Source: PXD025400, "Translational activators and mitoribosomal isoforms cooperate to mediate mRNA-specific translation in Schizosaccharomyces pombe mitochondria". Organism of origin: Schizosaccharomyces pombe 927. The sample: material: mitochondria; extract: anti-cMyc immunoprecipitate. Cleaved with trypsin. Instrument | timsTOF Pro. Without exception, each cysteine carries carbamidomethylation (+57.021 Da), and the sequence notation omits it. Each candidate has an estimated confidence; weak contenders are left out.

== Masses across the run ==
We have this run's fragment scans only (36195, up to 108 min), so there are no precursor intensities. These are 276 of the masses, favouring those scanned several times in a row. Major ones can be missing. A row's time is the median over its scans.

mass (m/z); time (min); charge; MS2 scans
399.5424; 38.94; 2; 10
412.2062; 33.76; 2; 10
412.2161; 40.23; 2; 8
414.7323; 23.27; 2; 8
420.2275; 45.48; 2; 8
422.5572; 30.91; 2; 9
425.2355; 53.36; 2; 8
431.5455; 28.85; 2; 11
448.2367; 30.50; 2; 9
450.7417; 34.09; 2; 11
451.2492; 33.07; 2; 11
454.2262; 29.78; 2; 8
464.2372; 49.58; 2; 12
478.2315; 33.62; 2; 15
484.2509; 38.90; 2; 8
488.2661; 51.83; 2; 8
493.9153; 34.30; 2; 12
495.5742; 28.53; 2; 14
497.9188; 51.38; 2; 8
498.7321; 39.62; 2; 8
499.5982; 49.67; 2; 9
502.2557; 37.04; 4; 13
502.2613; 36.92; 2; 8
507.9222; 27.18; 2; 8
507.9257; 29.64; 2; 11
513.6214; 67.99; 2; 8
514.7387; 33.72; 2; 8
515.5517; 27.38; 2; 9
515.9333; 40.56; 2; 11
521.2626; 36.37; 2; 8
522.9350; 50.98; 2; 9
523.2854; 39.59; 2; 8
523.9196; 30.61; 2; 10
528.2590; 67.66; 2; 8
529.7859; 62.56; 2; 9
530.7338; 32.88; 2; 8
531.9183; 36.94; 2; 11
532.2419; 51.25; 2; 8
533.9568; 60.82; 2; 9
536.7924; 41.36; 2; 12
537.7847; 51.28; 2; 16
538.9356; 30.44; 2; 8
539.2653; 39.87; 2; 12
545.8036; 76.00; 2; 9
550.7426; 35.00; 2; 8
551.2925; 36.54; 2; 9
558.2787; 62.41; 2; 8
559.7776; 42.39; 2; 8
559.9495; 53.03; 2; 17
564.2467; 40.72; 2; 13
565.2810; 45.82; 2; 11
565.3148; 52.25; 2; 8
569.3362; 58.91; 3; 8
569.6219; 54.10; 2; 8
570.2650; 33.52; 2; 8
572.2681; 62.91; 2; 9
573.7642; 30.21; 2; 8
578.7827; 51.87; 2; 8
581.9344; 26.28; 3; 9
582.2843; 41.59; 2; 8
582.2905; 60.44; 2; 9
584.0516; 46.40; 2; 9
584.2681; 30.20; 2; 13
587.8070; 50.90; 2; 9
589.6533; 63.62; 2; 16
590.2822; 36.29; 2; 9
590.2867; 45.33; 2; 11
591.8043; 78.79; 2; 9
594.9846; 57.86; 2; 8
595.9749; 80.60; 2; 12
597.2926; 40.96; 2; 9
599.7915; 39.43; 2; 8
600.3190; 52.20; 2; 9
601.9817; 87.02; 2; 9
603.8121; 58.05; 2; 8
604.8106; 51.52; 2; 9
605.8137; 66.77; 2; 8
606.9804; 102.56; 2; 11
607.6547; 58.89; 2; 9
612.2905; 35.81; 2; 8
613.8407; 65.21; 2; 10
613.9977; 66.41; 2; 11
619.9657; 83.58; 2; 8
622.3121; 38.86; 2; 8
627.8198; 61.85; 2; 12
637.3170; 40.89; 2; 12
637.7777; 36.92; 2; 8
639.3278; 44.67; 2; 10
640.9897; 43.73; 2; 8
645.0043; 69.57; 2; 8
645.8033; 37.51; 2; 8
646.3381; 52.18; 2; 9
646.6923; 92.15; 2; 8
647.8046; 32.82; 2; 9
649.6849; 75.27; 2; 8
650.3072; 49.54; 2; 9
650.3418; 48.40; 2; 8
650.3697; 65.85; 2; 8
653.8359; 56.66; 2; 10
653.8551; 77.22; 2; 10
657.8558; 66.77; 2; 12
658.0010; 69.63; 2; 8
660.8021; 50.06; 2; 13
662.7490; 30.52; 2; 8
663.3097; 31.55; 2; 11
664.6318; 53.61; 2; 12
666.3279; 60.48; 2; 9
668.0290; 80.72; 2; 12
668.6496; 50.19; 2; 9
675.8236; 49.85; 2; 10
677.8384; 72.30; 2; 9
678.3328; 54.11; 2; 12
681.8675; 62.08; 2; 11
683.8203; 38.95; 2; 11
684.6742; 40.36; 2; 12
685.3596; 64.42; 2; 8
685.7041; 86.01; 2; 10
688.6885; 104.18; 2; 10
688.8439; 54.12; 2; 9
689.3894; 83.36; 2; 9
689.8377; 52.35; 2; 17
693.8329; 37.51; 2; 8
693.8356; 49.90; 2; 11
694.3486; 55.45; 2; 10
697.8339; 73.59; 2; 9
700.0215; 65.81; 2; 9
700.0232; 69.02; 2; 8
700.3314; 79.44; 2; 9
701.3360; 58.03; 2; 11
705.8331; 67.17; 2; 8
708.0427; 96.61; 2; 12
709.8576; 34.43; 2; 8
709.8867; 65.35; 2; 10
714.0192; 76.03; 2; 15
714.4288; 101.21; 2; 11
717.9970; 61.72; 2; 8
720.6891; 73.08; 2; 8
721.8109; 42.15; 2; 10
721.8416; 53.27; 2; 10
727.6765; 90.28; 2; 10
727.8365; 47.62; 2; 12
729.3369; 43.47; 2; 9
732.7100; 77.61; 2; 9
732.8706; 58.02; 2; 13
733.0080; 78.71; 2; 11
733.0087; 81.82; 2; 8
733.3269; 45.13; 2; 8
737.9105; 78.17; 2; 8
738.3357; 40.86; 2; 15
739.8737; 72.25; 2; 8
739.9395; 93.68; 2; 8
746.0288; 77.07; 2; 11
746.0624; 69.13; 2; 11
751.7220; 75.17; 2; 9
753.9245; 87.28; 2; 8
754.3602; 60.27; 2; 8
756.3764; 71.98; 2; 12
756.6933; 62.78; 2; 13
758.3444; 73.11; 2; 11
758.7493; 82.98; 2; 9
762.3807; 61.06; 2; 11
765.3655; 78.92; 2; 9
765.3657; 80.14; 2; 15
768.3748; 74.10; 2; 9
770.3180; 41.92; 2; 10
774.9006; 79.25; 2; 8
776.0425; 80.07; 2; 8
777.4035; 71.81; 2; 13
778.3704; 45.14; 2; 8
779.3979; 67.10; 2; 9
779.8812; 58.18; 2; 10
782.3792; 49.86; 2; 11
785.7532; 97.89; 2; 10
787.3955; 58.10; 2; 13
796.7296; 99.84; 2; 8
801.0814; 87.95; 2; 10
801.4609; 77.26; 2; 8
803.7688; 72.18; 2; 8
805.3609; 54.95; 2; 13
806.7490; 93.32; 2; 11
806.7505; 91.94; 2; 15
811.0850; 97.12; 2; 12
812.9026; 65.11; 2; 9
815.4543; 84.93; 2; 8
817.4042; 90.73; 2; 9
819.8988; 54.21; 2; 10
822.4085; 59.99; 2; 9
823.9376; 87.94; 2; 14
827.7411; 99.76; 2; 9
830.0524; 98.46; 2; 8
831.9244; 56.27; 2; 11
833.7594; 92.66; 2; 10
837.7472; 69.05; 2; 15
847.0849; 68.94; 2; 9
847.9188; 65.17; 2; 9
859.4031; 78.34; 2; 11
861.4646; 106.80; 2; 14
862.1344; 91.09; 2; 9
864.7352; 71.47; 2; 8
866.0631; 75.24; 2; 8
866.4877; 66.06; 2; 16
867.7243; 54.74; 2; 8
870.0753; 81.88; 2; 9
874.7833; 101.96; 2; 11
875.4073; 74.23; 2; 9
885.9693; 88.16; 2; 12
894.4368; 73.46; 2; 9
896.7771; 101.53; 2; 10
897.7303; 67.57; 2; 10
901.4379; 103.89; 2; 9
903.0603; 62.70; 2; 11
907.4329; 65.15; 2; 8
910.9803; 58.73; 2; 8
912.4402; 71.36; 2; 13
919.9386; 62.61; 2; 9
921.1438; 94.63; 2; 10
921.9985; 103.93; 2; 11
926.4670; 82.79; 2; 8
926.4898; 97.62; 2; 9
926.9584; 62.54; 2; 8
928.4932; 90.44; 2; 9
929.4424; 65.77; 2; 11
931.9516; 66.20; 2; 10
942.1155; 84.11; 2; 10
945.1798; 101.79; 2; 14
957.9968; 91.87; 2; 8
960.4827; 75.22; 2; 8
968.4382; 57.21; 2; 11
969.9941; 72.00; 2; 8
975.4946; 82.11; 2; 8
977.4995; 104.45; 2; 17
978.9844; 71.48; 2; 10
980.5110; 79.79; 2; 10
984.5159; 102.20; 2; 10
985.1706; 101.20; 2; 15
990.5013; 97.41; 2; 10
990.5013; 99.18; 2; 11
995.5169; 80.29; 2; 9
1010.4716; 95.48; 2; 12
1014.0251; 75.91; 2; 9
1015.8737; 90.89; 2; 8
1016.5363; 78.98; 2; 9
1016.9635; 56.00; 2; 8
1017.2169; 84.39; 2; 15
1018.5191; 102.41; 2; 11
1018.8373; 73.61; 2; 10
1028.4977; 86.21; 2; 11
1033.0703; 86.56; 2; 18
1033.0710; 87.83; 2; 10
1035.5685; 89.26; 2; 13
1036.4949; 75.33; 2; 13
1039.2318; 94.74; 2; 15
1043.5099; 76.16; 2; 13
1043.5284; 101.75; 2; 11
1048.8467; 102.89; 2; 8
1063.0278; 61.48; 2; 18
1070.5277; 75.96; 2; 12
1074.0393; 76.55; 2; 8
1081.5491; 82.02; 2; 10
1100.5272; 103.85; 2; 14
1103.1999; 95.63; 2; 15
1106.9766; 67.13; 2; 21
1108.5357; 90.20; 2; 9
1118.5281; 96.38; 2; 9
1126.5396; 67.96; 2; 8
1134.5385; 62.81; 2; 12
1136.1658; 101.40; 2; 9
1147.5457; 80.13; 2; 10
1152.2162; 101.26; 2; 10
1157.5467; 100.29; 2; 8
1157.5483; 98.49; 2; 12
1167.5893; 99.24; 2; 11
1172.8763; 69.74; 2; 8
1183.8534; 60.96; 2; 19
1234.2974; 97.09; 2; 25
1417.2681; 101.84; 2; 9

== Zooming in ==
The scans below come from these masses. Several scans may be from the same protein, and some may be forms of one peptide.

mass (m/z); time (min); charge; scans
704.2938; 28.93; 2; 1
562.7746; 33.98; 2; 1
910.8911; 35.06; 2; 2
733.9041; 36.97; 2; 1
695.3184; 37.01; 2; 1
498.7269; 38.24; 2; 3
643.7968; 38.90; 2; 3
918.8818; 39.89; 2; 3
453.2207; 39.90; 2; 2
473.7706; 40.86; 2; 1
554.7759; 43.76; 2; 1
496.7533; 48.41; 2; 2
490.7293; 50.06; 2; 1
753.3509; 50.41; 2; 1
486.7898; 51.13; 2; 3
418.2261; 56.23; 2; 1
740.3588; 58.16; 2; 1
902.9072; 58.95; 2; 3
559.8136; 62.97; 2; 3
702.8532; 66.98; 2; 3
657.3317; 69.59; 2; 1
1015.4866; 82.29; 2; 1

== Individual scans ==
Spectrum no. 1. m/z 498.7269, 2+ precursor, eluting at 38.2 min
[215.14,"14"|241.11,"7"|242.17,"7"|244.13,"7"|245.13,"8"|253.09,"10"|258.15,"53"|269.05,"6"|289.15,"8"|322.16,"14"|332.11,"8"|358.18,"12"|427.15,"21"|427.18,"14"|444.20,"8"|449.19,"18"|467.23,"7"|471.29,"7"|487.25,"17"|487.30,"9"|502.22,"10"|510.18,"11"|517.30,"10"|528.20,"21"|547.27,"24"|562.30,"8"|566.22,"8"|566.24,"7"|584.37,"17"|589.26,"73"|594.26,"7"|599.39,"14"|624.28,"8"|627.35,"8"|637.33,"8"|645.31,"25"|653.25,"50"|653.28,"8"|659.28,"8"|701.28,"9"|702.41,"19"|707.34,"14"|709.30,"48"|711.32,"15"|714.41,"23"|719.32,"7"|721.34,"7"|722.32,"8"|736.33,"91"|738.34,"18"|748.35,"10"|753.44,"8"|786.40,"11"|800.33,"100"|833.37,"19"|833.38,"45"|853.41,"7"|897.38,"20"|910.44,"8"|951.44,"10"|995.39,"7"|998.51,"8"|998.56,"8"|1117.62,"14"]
Interpreted peaks: 322.16 [y2]; 566.22 [y4]; 653.25 [y5]; 800.33 [y6]; 897.38 [y7]; 449.19 [y7^2]; 589.26 [y5-CH4SO]; 736.33 [y6-CH4SO]; 833.38 [y7-CH4SO]
Possible identities:
#1 VPFSEDM(+15.99)R, probability 99%
From: Myo-inositol transporter 2 (itr2, P87110)

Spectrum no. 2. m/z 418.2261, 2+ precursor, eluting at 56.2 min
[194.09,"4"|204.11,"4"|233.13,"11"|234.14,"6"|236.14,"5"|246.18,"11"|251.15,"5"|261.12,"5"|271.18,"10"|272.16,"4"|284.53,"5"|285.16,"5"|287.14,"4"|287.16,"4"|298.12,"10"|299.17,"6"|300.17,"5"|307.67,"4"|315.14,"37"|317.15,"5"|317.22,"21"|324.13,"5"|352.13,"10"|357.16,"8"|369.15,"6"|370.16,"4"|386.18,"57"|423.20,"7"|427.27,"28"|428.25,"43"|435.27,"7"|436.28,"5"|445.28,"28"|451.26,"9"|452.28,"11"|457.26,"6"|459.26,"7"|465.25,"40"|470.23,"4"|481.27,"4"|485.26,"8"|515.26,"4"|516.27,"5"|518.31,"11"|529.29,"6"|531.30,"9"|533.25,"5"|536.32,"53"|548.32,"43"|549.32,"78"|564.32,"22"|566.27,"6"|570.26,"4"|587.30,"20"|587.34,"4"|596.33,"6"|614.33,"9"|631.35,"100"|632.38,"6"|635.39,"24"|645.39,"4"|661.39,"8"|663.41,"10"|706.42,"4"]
Interpreted peaks: 246.18 [y2]; 317.22 [y3]; 445.28 [y4]; 631.35 [y5]; 427.27 [y4-H2O]; 428.25 [y4-NH3]; 614.33 [y5-NH3]; 307.67 [y5-NH3^2]; 386.18 [int(WQA)]; 533.25 [int(FWQA)]
Possible identities:
#1 GFWQAVK, probability 99%
From: Myo-inositol transporter 2 (itr2, P87110)

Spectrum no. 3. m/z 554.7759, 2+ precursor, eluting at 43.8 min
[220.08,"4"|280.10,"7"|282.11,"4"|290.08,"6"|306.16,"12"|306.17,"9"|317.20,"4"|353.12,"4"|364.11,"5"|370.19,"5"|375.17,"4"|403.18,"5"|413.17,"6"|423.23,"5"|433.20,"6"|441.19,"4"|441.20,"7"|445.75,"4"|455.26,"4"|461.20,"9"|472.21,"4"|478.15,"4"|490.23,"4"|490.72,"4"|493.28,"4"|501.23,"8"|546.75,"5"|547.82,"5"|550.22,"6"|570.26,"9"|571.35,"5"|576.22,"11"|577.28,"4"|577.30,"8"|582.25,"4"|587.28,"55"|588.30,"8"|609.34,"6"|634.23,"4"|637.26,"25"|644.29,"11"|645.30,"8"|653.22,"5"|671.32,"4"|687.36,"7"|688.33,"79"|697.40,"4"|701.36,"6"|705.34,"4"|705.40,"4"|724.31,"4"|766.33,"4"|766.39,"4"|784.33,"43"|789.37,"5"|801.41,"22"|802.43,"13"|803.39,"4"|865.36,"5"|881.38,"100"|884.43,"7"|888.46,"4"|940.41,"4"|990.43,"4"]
Interpreted peaks: 306.16 [y2]; 550.22 [y4]; 637.26 [y5]; 784.33 [y6]; 881.38 [y7]; 441.19 [y7^2]; 490.72 [y8^2]; 803.39 [b7]; 403.18 [y3-H2O]; 766.33 [y6-H2O]; 455.26 [b4-NH3]; 461.20 [int(PFSE)]; 576.22 [int(PFSED)]
Possible identities:
#1 KVPFSEDMR, probability 99%
From: Myo-inositol transporter 2 (itr2, P87110)

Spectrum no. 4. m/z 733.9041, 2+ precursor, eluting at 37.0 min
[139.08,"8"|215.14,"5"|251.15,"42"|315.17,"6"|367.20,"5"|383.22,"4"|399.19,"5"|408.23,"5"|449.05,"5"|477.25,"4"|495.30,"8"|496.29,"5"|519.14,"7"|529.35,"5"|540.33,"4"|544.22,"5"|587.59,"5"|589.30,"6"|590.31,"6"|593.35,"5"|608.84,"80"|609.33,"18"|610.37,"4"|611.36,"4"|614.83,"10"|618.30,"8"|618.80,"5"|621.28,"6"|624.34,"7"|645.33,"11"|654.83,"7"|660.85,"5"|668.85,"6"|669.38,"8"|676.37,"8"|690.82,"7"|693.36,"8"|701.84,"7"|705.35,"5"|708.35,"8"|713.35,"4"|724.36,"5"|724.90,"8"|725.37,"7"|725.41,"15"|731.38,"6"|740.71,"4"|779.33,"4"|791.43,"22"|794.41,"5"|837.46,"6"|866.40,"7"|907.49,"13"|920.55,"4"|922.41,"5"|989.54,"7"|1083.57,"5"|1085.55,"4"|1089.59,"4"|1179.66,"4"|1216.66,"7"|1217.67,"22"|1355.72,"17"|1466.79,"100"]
Interpreted peaks: 791.43 [y7]; 1216.66 [y11]; 608.84 [y11^2]; 251.15 [b2]; 477.25 [b4]; 676.37 [b6]; 660.85 [b12^2]; 668.85 [y12-NH3^2]; 724.90 [prec-H2O^2]; 1466.79 [prec]
Possible identities:
#1 IHPEAKPAEIAYK, probability 90%
From: Myo-inositol transporter 2 (itr2, P87110)

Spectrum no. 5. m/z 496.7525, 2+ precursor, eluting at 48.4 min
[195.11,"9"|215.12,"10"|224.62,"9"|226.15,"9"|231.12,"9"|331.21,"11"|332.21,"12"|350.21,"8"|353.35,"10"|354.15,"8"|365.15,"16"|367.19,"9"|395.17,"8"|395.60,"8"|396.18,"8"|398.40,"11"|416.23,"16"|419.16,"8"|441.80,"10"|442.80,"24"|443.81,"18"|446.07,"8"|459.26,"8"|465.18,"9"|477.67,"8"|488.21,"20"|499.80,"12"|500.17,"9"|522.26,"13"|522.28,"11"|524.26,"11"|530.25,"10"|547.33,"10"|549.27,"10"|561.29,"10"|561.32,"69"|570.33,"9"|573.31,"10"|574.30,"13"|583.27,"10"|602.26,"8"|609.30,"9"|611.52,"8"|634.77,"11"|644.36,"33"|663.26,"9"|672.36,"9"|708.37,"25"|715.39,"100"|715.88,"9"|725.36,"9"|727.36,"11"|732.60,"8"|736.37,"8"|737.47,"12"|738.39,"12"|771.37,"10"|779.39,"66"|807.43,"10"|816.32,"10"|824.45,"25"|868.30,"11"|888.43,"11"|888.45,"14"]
Interpreted peaks: 331.21 [y3]; 561.32 [y5]; 779.39 [y7]; 715.39 [y7-CH4SO]
Possible identities:
#1 NVAM(+15.99)MVVGR, probability 90%
From: Myo-inositol transporter 2 (itr2, P87110)

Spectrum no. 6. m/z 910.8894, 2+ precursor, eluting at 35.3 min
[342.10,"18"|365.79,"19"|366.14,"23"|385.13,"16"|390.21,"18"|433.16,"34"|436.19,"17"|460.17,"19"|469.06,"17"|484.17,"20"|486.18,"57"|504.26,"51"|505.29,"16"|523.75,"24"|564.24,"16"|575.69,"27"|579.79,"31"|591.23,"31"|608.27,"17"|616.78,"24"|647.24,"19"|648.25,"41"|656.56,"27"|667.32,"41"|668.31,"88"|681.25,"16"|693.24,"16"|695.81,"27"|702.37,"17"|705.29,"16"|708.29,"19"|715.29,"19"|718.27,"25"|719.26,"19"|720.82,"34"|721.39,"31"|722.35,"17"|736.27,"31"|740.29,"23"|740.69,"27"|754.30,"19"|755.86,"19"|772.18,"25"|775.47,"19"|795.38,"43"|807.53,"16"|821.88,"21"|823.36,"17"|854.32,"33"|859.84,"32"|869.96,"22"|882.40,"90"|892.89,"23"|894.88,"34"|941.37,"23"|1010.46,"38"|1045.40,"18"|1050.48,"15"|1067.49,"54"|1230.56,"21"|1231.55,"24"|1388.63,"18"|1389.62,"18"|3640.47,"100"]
Interpreted peaks: 390.21 [y3]; 504.26 [y4]; 667.32 [y5]; 795.38 [y6]; 882.40 [y7]; 1010.46 [y8]; 1067.49 [y9]; 1230.56 [y10]; 1388.63 [y12]; 433.16 [b4]; 591.23 [b6]; 754.30 [b7]; 1050.48 [y9-NH3]; 486.18 [b5-H2O]; 736.27 [b7-H2O]
Possible identities:
#1 TDDTASYGQSQYNQSR, probability 99%
From: Uncharacterized protein C23H3.15c (SPAC23H3.15c, P78890)

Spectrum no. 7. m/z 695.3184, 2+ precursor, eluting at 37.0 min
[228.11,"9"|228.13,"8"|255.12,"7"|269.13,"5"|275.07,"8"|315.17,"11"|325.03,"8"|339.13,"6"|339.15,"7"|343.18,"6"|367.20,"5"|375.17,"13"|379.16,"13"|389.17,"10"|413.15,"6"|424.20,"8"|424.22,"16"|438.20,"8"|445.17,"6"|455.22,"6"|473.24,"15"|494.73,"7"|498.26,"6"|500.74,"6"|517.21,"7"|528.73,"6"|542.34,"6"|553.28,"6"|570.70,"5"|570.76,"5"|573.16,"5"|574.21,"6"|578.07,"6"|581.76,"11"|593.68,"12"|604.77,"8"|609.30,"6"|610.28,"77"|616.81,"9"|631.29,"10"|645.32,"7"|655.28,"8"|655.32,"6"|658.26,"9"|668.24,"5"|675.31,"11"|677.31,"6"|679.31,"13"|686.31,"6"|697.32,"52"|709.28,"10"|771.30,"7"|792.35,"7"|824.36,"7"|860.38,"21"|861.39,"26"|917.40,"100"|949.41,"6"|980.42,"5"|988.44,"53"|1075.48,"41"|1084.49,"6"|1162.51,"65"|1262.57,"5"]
Interpreted peaks: 367.20 [y3]; 424.22 [y4]; 610.28 [y6]; 697.32 [y7]; 860.38 [y8]; 917.40 [y9]; 988.44 [y10]; 494.73 [y10^2]; 1075.48 [y11]; 1162.51 [y12]; 581.76 [y12^2]; 631.29 [y13^2]; 228.13 [b3]; 315.17 [b4]; 473.24 [b6]; 679.31 [y7-H2O]; 455.22 [b6-H2O]; 675.31 [b8-H2O]; 686.31 [prec-H2O^2]; 379.16 [int(SAGY)]
Possible identities:
#1 GAVSSAGYSGEGYGK, probability 99%
From: Uncharacterized protein C23H3.15c (SPAC23H3.15c, P78890)

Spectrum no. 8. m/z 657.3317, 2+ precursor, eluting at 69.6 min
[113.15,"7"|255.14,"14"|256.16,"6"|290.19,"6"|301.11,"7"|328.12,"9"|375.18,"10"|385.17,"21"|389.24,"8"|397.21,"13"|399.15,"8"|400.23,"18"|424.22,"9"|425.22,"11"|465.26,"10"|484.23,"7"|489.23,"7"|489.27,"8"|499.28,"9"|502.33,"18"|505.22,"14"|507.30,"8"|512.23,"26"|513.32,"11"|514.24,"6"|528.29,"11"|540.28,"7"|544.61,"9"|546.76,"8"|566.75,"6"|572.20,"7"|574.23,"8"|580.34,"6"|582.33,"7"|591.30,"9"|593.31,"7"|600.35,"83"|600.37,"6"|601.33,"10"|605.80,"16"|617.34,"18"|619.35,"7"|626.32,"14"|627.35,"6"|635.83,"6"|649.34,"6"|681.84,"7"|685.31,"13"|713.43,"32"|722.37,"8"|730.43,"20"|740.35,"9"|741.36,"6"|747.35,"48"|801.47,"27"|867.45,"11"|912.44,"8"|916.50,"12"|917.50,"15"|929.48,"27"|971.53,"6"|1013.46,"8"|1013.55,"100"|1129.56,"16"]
Interpreted peaks: 389.24 [y3]; 502.33 [y4]; 617.34 [y5]; 730.43 [y6]; 801.47 [y7]; 916.50 [y8]; 1013.55 [y9]; 301.11 [b3]; 591.30 [y11-H2O^2]; 399.15 [int(ADPD)]; 512.23 [int(PDAID)]
Possible identities:
#1 NADPDAIDLLEK, probability 99%
From: Mitogen-activated protein kinase sty1 (sty1, Q09892)

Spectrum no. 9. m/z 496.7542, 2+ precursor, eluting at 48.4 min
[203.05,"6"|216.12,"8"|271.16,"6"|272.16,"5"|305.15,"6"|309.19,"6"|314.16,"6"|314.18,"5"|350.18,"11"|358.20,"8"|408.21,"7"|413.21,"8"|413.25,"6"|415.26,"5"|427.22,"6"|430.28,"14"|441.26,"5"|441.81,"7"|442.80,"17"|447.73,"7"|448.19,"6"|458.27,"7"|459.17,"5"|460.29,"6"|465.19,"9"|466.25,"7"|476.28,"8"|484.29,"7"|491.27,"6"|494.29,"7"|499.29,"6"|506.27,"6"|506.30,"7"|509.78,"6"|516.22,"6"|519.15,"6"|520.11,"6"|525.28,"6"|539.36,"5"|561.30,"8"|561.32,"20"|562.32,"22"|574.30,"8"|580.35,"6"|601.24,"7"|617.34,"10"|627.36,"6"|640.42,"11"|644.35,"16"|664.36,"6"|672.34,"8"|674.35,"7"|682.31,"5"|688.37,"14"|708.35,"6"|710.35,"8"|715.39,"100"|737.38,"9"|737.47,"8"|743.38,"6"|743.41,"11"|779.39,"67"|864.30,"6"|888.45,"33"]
Interpreted peaks: 430.28 [y4]; 561.32 [y5]; 708.35 [y6]; 779.39 [y7]; 314.18 [y3-NH3]; 413.25 [y4-NH3]; 644.35 [y6-CH4SO]; 715.39 [y7-CH4SO]
Possible identities:
#1 NVAM(+15.99)MVVGR, probability 98%
From: Myo-inositol transporter 2 (itr2, P87110)

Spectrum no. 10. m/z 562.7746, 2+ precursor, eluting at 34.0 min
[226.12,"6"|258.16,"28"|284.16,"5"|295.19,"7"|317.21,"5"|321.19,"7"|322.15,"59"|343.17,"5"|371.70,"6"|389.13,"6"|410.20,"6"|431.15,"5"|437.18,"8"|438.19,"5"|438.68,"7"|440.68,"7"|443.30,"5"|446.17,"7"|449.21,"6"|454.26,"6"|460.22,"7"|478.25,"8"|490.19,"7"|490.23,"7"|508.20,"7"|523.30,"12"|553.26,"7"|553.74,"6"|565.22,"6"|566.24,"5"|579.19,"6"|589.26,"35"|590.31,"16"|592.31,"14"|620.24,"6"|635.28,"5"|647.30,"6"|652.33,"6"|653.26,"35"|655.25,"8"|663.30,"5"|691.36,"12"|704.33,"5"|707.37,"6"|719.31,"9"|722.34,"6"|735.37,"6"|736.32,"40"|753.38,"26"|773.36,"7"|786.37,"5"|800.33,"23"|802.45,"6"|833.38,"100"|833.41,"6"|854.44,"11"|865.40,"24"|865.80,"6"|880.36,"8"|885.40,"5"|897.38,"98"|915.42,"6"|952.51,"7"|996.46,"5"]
Against scan 3, this peptide measures about 16.00 Da heavier. Shifted by that mass: scan 3's y2 to 322.15, y5 to 653.26, y6 to 800.33, y7 to 897.38.
Interpreted peaks: 322.15 [y2]; 437.18 [y3]; 653.26 [y5]; 800.33 [y6]; 897.38 [y7]; 996.46 [y8]; 258.16 [y2-CH4SO]; 589.26 [y5-CH4SO]; 736.32 [y6-CH4SO]; 833.38 [y7-CH4SO]; 880.36 [y7-NH3]; 440.68 [y7-NH3^2]; 786.37 [b7-NH3]
Possible identities:
#1 KVPFSEDM(+15.99)R, probability 99%
From: Myo-inositol transporter 2 (itr2, P87110)

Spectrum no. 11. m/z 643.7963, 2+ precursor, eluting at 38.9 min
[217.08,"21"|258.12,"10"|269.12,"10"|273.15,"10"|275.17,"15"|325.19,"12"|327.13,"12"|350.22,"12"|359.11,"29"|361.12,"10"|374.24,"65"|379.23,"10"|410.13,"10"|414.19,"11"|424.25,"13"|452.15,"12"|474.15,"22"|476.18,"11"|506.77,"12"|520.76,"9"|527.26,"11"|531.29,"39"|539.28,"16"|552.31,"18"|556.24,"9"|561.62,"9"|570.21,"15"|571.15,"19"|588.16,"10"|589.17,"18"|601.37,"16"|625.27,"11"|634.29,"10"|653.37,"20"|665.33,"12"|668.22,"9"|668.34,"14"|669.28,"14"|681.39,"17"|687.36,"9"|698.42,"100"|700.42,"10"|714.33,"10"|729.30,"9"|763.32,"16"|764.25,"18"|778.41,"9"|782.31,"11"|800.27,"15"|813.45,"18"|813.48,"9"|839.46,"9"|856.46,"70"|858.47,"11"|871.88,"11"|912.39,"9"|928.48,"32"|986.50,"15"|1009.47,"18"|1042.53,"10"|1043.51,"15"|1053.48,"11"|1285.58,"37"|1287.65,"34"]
Interpreted peaks: 275.17 [y2]; 374.24 [y3]; 601.37 [y5]; 698.42 [y6]; 813.45 [y7]; 928.48 [y8]; 1042.53 [y9]; 359.11 [b3]; 474.15 [b4]; 589.17 [b5]; 800.27 [b7]; 681.39 [y6-NH3]; 571.15 [b5-H2O]; 668.22 [b6-H2O]; 217.08 [a2]; 325.19 [int(PNI)]; 327.13 [int(DPN)]
Possible identities:
#1 DENDDPNIVQK, probability 99%
From: DSC E3 ubiquitin ligase complex subunit 3 (dsc3, Q9HE10)

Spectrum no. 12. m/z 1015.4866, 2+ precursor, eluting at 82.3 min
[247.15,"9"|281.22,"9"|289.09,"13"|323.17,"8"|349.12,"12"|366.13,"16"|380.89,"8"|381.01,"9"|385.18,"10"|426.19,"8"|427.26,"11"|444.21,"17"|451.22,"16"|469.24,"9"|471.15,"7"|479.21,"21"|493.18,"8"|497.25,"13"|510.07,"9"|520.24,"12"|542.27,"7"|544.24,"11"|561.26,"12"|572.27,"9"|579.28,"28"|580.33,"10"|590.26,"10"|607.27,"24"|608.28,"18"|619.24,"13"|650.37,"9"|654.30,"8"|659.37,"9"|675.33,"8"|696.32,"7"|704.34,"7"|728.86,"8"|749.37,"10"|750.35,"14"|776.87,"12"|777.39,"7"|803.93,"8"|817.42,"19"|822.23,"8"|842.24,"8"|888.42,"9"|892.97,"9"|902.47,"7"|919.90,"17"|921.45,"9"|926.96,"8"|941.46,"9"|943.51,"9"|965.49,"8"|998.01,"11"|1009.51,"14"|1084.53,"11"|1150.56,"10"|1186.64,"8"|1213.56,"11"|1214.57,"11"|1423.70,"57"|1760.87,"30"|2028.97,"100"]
Interpreted peaks: 1009.51 [y10]; 1213.56 [y12]; 1423.70 [y14]; 366.13 [b3]; 479.21 [b4]; 607.27 [b5]; 817.42 [b7]; 659.37 [y6-H2O]; 451.22 [a4]; 579.28 [a5]; 1214.57 [y12 isotope]
Possible identities:
#1 YSDLQPIGM(+15.99)GAFGLVCSAK, probability 90%
From: Mitogen-activated protein kinase sty1 (sty1, Q09892)

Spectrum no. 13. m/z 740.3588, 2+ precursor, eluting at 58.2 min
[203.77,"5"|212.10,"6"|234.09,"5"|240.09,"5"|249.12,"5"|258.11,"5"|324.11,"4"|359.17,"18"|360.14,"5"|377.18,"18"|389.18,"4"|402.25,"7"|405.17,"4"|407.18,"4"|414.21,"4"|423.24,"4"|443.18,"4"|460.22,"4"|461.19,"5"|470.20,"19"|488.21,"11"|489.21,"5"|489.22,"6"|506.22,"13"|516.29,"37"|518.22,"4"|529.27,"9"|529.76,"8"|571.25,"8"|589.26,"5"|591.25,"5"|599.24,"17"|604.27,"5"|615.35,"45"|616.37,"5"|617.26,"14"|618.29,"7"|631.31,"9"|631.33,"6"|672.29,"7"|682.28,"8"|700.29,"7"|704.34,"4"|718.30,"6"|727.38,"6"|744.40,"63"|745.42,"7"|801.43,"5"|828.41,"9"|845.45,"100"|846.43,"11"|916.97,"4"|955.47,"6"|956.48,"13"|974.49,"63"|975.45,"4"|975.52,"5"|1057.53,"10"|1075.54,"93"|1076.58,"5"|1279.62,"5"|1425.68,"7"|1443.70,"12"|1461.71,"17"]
Interpreted peaks: 402.25 [y3]; 516.29 [y4]; 615.35 [y5]; 744.40 [y6]; 845.45 [y7]; 974.49 [y8]; 1075.54 [y9]; 1279.62 [y11]; 258.11 [b3]; 405.17 [b4]; 506.22 [b5]; 727.38 [y6-NH3]; 828.41 [y7-NH3]; 956.48 [y8-H2O]; 1057.53 [y9-H2O]; 529.76 [y9-NH3^2]; 631.31 [y11-H2O^2]; 488.21 [b5-H2O]; 617.26 [b6-H2O]; 360.14 [int(ETE)]; 461.19 [int(TETE)]
Possible identities:
#1 EAGFTETEVNNLR, probability 99%
From: DSC E3 ubiquitin ligase complex subunit 3 (dsc3, Q9HE10)

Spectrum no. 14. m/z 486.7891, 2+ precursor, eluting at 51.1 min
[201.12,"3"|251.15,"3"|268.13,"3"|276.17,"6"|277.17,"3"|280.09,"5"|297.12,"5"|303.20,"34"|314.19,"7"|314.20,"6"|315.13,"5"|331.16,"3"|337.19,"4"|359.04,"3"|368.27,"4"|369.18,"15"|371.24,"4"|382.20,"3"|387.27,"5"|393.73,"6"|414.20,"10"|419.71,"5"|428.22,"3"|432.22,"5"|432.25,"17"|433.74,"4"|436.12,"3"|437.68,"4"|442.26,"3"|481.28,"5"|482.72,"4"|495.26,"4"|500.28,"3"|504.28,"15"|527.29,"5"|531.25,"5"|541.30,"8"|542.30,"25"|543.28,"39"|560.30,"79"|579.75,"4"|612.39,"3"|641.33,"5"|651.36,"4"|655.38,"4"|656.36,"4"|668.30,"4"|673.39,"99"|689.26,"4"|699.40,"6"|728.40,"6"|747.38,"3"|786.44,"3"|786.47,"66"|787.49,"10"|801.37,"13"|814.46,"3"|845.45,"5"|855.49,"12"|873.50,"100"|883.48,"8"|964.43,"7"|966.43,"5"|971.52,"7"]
Interpreted peaks: 303.20 [y3]; 432.25 [y4]; 560.30 [y5]; 673.39 [y6]; 337.19 [y6^2]; 786.47 [y7]; 873.50 [y8]; 542.30 [y5-H2O]; 543.28 [y5-NH3]; 655.38 [y6-H2O]; 656.36 [y6-NH3]; 855.49 [y8-H2O]; 315.13 [int(QEG)]; 414.20 [int(QEGV)]; 428.22 [int(IQEG)]; 442.26 [int(SLIQ)]
Possible identities:
#1 VSLIQEGVK, probability 99%
From: Myo-inositol transporter 2 (itr2, P87110)

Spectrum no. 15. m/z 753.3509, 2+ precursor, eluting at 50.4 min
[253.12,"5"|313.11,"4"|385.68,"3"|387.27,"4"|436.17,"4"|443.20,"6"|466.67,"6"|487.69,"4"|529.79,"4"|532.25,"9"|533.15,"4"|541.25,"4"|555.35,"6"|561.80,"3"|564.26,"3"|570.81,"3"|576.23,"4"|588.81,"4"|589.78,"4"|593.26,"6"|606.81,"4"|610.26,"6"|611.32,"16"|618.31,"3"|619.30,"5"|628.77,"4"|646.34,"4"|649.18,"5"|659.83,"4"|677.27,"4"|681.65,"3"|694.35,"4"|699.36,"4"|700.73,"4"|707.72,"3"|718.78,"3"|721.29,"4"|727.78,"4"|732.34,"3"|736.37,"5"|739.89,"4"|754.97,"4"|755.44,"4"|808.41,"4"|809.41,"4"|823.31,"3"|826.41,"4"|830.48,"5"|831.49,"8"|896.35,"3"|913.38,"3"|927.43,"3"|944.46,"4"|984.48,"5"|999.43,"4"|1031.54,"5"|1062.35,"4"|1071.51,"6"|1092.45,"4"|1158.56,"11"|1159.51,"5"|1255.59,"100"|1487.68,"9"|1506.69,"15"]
Interpreted peaks: 611.32 [y5]; 826.41 [y7]; 984.48 [y9]; 1071.51 [y10]; 1158.56 [y11]; 1255.59 [y12]; 808.41 [y7-H2O]; 619.30 [y12-H2O^2]
Possible identities:
#1 SYPSSGTQSPFYGK, probability 90%
From: Putative transporter C83.11 (SPBC83.11, O94695)

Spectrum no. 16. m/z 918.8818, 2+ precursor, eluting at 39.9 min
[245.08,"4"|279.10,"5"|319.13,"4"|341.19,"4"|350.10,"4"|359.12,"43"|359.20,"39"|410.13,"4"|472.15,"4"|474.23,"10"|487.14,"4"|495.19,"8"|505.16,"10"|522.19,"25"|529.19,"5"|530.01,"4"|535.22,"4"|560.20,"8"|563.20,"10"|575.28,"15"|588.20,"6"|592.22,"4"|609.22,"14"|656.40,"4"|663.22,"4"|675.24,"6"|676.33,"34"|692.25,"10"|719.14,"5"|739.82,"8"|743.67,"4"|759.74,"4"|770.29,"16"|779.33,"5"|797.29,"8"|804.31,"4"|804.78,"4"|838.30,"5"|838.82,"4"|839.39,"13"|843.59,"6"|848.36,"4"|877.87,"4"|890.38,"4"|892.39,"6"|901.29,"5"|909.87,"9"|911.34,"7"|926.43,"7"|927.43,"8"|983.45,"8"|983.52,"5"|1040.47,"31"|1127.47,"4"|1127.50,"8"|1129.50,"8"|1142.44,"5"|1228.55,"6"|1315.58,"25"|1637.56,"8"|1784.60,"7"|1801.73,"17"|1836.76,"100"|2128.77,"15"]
Interpreted peaks: 359.20 [y3]; 474.23 [y4]; 575.28 [y5]; 676.33 [y6]; 839.39 [y7]; 926.43 [y8]; 983.45 [y9]; 1040.47 [y10]; 1127.50 [y11]; 1228.55 [y12]; 1315.58 [y13]; 739.82 [y14^2]; 359.12 [b3]; 522.19 [b4]; 609.22 [b5]; 797.29 [b7]; 911.34 [b9]; 505.16 [b4-NH3]; 692.25 [b6-H2O]; 909.87 [prec-H2O^2]; 1836.76 [prec]; 245.08 [int(ED)]; 279.10 [int(DY)]; 927.43 [y8 isotope]
Possible identities:
#1 NEDYSTSGGSYTTDPSR, probability 99%
From: Uncharacterized protein C23H3.15c (SPAC23H3.15c, P78890)

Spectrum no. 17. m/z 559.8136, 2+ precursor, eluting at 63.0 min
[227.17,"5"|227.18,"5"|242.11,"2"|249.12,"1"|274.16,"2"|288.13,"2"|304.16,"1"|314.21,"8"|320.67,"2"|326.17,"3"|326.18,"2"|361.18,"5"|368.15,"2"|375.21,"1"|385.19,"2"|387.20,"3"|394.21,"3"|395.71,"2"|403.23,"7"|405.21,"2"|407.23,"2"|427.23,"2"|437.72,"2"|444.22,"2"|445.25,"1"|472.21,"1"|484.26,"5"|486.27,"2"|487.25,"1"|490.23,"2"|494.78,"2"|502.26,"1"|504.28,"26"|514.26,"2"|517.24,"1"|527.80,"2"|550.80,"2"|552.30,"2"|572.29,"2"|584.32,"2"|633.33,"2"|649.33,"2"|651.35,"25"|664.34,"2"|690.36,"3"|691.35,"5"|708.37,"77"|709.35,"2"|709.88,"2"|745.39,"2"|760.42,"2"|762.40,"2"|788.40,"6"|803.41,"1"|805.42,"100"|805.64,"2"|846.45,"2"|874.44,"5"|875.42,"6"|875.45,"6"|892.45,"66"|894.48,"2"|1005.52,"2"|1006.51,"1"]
Interpreted peaks: 304.16 [y2]; 403.23 [y3]; 504.28 [y4]; 651.35 [y5]; 326.18 [y5^2]; 708.37 [y6]; 805.42 [y7]; 892.45 [y8]; 227.18 [b2]; 314.21 [b3]; 486.27 [y4-H2O]; 487.25 [y4-NH3]; 633.33 [y5-H2O]; 690.36 [y6-H2O]; 788.40 [y7-NH3]; 394.21 [y7-H2O^2]; 874.44 [y8-H2O]; 875.42 [y8-NH3]; 242.11 [int(SPG)]; 249.12 [int(FT)]; 405.21 [int(GFTV)]
Possible identities:
#1 LLSPGFTVER, probability 99%
From: DSC E3 ubiquitin ligase complex subunit 3 (dsc3, Q9HE10)

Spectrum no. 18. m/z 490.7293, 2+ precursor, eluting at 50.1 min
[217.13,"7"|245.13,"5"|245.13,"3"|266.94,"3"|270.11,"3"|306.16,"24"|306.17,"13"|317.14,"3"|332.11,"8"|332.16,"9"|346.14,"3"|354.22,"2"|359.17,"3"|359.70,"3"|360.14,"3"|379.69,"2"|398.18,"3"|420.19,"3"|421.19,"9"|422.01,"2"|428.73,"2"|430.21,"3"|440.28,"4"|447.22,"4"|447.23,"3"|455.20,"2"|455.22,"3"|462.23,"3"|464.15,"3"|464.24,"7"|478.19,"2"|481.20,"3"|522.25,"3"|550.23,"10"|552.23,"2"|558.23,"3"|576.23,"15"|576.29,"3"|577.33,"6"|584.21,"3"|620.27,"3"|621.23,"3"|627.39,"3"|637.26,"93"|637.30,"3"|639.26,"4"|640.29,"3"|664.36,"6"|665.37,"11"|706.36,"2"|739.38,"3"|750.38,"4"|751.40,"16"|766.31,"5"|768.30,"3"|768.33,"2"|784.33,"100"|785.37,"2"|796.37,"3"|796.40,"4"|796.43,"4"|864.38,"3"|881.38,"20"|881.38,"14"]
Relative to scan 1, the neutral mass is about 16.00 Da lighter. Moved by the same mass: that scan's y2 to 306.16, y4 to 550.23, y5 to 637.26, y6 to 784.33, y7 to 881.38.
Interpreted peaks: 306.16 [y2]; 421.19 [y3]; 550.23 [y4]; 637.26 [y5]; 784.33 [y6]; 881.38 [y7]; 766.31 [y6-H2O]; 217.13 [int(PF-CO)]; 245.13 [int(PF)]; 332.16 [int(PFS)]; 576.23 [int(PFSED)]
Possible identities:
#1 VPFSEDMR, probability 99%
From: Myo-inositol transporter 2 (itr2, P87110)

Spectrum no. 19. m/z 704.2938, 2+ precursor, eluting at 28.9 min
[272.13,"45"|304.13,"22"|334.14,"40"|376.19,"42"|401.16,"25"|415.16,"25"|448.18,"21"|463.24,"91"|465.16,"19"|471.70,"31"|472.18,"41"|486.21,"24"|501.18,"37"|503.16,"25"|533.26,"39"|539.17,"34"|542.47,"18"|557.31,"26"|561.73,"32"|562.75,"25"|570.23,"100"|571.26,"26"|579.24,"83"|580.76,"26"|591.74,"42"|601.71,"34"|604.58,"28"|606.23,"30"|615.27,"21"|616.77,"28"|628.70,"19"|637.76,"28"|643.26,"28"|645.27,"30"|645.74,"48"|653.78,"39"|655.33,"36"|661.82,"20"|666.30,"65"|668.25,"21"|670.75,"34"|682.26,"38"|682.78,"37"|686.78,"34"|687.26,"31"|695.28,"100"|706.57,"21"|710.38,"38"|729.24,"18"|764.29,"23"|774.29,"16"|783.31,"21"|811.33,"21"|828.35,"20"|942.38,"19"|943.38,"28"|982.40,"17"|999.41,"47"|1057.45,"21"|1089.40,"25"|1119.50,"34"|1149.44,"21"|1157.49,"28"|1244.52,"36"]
Interpreted peaks: 376.19 [y4]; 828.35 [y8]; 942.38 [y9]; 471.70 [y9^2]; 999.41 [y10]; 1157.49 [y12]; 579.24 [y12^2]; 1244.52 [y13]; 272.13 [y3-NH3]; 811.33 [y8-NH3]; 982.40 [y10-NH3]; 570.23 [y12-H2O^2]; 334.14 [b3-H2O]; 448.18 [b5-H2O]; 764.29 [b8-H2O]; 695.28 [prec-H2O^2]
Possible identities:
#1 YSTGGNDSYSSGGR, probability 90%
From: Uncharacterized protein C23H3.15c (SPAC23H3.15c, P78890)

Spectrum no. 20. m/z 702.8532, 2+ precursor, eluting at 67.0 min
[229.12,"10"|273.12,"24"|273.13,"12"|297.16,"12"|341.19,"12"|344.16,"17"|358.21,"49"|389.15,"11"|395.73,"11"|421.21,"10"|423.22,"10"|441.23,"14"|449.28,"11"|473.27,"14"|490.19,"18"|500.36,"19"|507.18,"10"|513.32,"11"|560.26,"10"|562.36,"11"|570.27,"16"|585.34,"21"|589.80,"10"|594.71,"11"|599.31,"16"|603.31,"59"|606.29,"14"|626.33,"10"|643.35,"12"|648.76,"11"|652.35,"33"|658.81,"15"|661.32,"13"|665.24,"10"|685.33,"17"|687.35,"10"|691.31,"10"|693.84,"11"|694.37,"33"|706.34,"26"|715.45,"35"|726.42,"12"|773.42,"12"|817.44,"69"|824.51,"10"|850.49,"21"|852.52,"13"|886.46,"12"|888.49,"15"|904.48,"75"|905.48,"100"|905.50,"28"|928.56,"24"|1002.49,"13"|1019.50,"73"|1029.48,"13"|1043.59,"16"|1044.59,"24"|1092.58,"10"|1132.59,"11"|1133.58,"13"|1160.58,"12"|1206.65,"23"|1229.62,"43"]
Interpreted peaks: 603.31 [y5]; 817.44 [y7]; 904.48 [y8]; 1019.50 [y9]; 1132.59 [y10]; 273.12 [b3]; 886.46 [y8-H2O]; 1133.58 [y10 isotope]
Possible identities:
#1 GTNLDSLTEDAIR, probability 90%
From: DSC E3 ubiquitin ligase complex subunit 3 (dsc3, Q9HE10)

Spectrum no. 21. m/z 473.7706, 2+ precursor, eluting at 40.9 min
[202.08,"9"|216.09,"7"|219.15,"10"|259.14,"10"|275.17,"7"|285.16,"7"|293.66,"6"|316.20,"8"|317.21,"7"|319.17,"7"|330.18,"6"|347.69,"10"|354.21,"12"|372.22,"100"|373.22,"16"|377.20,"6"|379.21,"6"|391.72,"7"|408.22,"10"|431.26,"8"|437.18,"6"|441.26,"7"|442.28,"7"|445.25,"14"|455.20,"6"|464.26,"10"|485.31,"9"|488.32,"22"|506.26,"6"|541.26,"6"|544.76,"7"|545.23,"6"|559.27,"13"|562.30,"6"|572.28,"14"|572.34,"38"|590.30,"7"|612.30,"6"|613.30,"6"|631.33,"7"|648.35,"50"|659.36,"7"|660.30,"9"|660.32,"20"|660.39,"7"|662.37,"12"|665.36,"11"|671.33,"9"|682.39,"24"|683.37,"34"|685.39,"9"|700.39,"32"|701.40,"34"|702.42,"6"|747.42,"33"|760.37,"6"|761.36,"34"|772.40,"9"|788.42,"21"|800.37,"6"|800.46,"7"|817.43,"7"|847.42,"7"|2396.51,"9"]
Interpreted peaks: 275.17 [y2]; 372.22 [y3]; 485.31 [y4]; 572.34 [y5]; 700.39 [y6]; 682.39 [y6-H2O]; 683.37 [y6-NH3]; 391.72 [y7-NH3^2]; 219.15 [a2]
Possible identities:
#1 FVQSLPQK, probability 99%
From: Mitogen-activated protein kinase sty1 (sty1, Q09892)

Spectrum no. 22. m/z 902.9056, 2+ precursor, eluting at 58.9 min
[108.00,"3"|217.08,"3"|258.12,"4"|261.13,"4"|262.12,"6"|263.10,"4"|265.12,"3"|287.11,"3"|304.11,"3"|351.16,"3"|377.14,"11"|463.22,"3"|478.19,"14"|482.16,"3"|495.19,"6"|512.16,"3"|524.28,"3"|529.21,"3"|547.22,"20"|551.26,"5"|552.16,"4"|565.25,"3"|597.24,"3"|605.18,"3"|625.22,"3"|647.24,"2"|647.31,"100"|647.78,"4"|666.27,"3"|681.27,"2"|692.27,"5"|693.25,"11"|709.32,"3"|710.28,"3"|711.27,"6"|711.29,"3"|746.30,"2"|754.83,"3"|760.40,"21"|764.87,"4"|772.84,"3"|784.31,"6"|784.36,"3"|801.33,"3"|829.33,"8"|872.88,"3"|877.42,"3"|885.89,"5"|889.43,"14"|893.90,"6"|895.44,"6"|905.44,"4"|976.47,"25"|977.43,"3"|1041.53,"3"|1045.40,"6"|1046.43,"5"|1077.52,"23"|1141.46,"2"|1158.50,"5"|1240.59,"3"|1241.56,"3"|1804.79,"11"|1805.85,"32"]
Interpreted peaks: 463.22 [y4]; 647.31 [y6]; 760.40 [y7]; 889.43 [y8]; 976.47 [y9]; 1077.52 [y10]; 1240.59 [y11]; 262.12 [b2]; 377.14 [b3]; 478.19 [b4]; 829.33 [b7]; 1045.40 [b9]; 1158.50 [b10]; 547.22 [b5-H2O]; 710.28 [b6-H2O]; 711.27 [b6-NH3]; 1141.46 [b10-NH3]; 893.90 [prec-H2O^2]; 217.08 [int(DT)]; 263.10 [int(FD)]; 265.12 [int(YT)]; 304.11 [int(DTS)]
Possible identities:
#1 NFDTSYTSEIPSNSSR, probability 99%
From: Uncharacterized protein C23H3.15c (SPAC23H3.15c, P78890)

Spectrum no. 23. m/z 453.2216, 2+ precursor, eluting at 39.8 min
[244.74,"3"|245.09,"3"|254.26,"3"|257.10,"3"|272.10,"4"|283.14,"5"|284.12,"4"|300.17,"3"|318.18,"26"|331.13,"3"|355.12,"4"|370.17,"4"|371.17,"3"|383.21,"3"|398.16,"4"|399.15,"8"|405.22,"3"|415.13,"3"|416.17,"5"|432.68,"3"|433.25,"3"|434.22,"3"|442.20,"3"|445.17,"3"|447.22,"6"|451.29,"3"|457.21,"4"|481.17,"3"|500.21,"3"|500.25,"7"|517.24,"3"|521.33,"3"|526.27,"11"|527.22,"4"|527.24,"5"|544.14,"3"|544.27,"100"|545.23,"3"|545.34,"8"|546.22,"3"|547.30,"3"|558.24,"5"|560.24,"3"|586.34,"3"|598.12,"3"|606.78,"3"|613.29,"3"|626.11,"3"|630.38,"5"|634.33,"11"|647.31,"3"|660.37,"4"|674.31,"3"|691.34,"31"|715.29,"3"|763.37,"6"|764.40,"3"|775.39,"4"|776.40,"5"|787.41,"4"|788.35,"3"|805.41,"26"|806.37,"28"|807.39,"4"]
Interpreted peaks: 318.18 [y3]; 447.22 [y4]; 544.27 [y5]; 691.34 [y6]; 806.37 [y7]; 300.17 [y3-H2O]; 527.24 [y5-NH3]; 788.35 [y7-H2O]; 398.16 [int(PEGN)]
Possible identities:
#1 VDFPEGNK, probability 99%
From: Myo-inositol transporter 2 (itr2, P87110)

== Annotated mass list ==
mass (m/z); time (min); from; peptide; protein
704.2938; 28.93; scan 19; YSTGGNDSYSSGGR; SPAC23H3.15c
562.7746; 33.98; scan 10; KVPFSEDM(+15.99)R; itr2
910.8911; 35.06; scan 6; TDDTASYGQSQYNQSR; SPAC23H3.15c
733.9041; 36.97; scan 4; IHPEAKPAEIAYK; itr2
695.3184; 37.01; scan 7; GAVSSAGYSGEGYGK; SPAC23H3.15c
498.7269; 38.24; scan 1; VPFSEDM(+15.99)R; itr2
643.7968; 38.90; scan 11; DENDDPNIVQK; dsc3
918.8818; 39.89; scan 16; NEDYSTSGGSYTTDPSR; SPAC23H3.15c
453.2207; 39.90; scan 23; VDFPEGNK; itr2
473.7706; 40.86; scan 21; FVQSLPQK; sty1
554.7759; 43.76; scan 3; KVPFSEDMR; itr2
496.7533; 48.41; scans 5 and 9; NVAM(+15.99)MVVGR; itr2
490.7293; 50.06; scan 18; VPFSEDMR; itr2
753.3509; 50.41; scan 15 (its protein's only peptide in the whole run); SYPSSGTQSPFYGK; SPBC83.11 (rests on one peptide)
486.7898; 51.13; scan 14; VSLIQEGVK; itr2
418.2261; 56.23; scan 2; GFWQAVK; itr2
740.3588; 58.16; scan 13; EAGFTETEVNNLR; dsc3
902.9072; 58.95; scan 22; NFDTSYTSEIPSNSSR; SPAC23H3.15c
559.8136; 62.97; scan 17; LLSPGFTVER; dsc3
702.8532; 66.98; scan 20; GTNLDSLTEDAIR; dsc3
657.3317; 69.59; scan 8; NADPDAIDLLEK; sty1
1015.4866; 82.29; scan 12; YSDLQPIGM(+15.99)GAFGLVCSAK; sty1

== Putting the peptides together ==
- Scans 1, 2, 3, 4, 5, 9, 10, 14, 18 and 23: 7 peptides of Myo-inositol transporter 2 (itr2, P87110). These scans cover residues 35-43, 172-180, 283-312 and 537-543 of its 557 residues.
- Scans 6, 7, 16, 19 and 22: 5 peptides of Uncharacterized protein C23H3.15c (SPAC23H3.15c, P78890). These scans cover residues 41-56, 116-162 and 234-248 of its 325 residues.
- Scans 8, 12 and 21: 3 peptides of Mitogen-activated protein kinase sty1 (sty1, Q09892). These scans cover residues 20-38, 249-256 and 267-278 of its 349 residues.
- Scans 11, 13, 17 and 20: 4 peptides of DSC E3 ubiquitin ligase complex subunit 3 (dsc3, Q9HE10). These scans cover residues 61-70, 79-89, 142-154 and 162-174 of its 250 residues.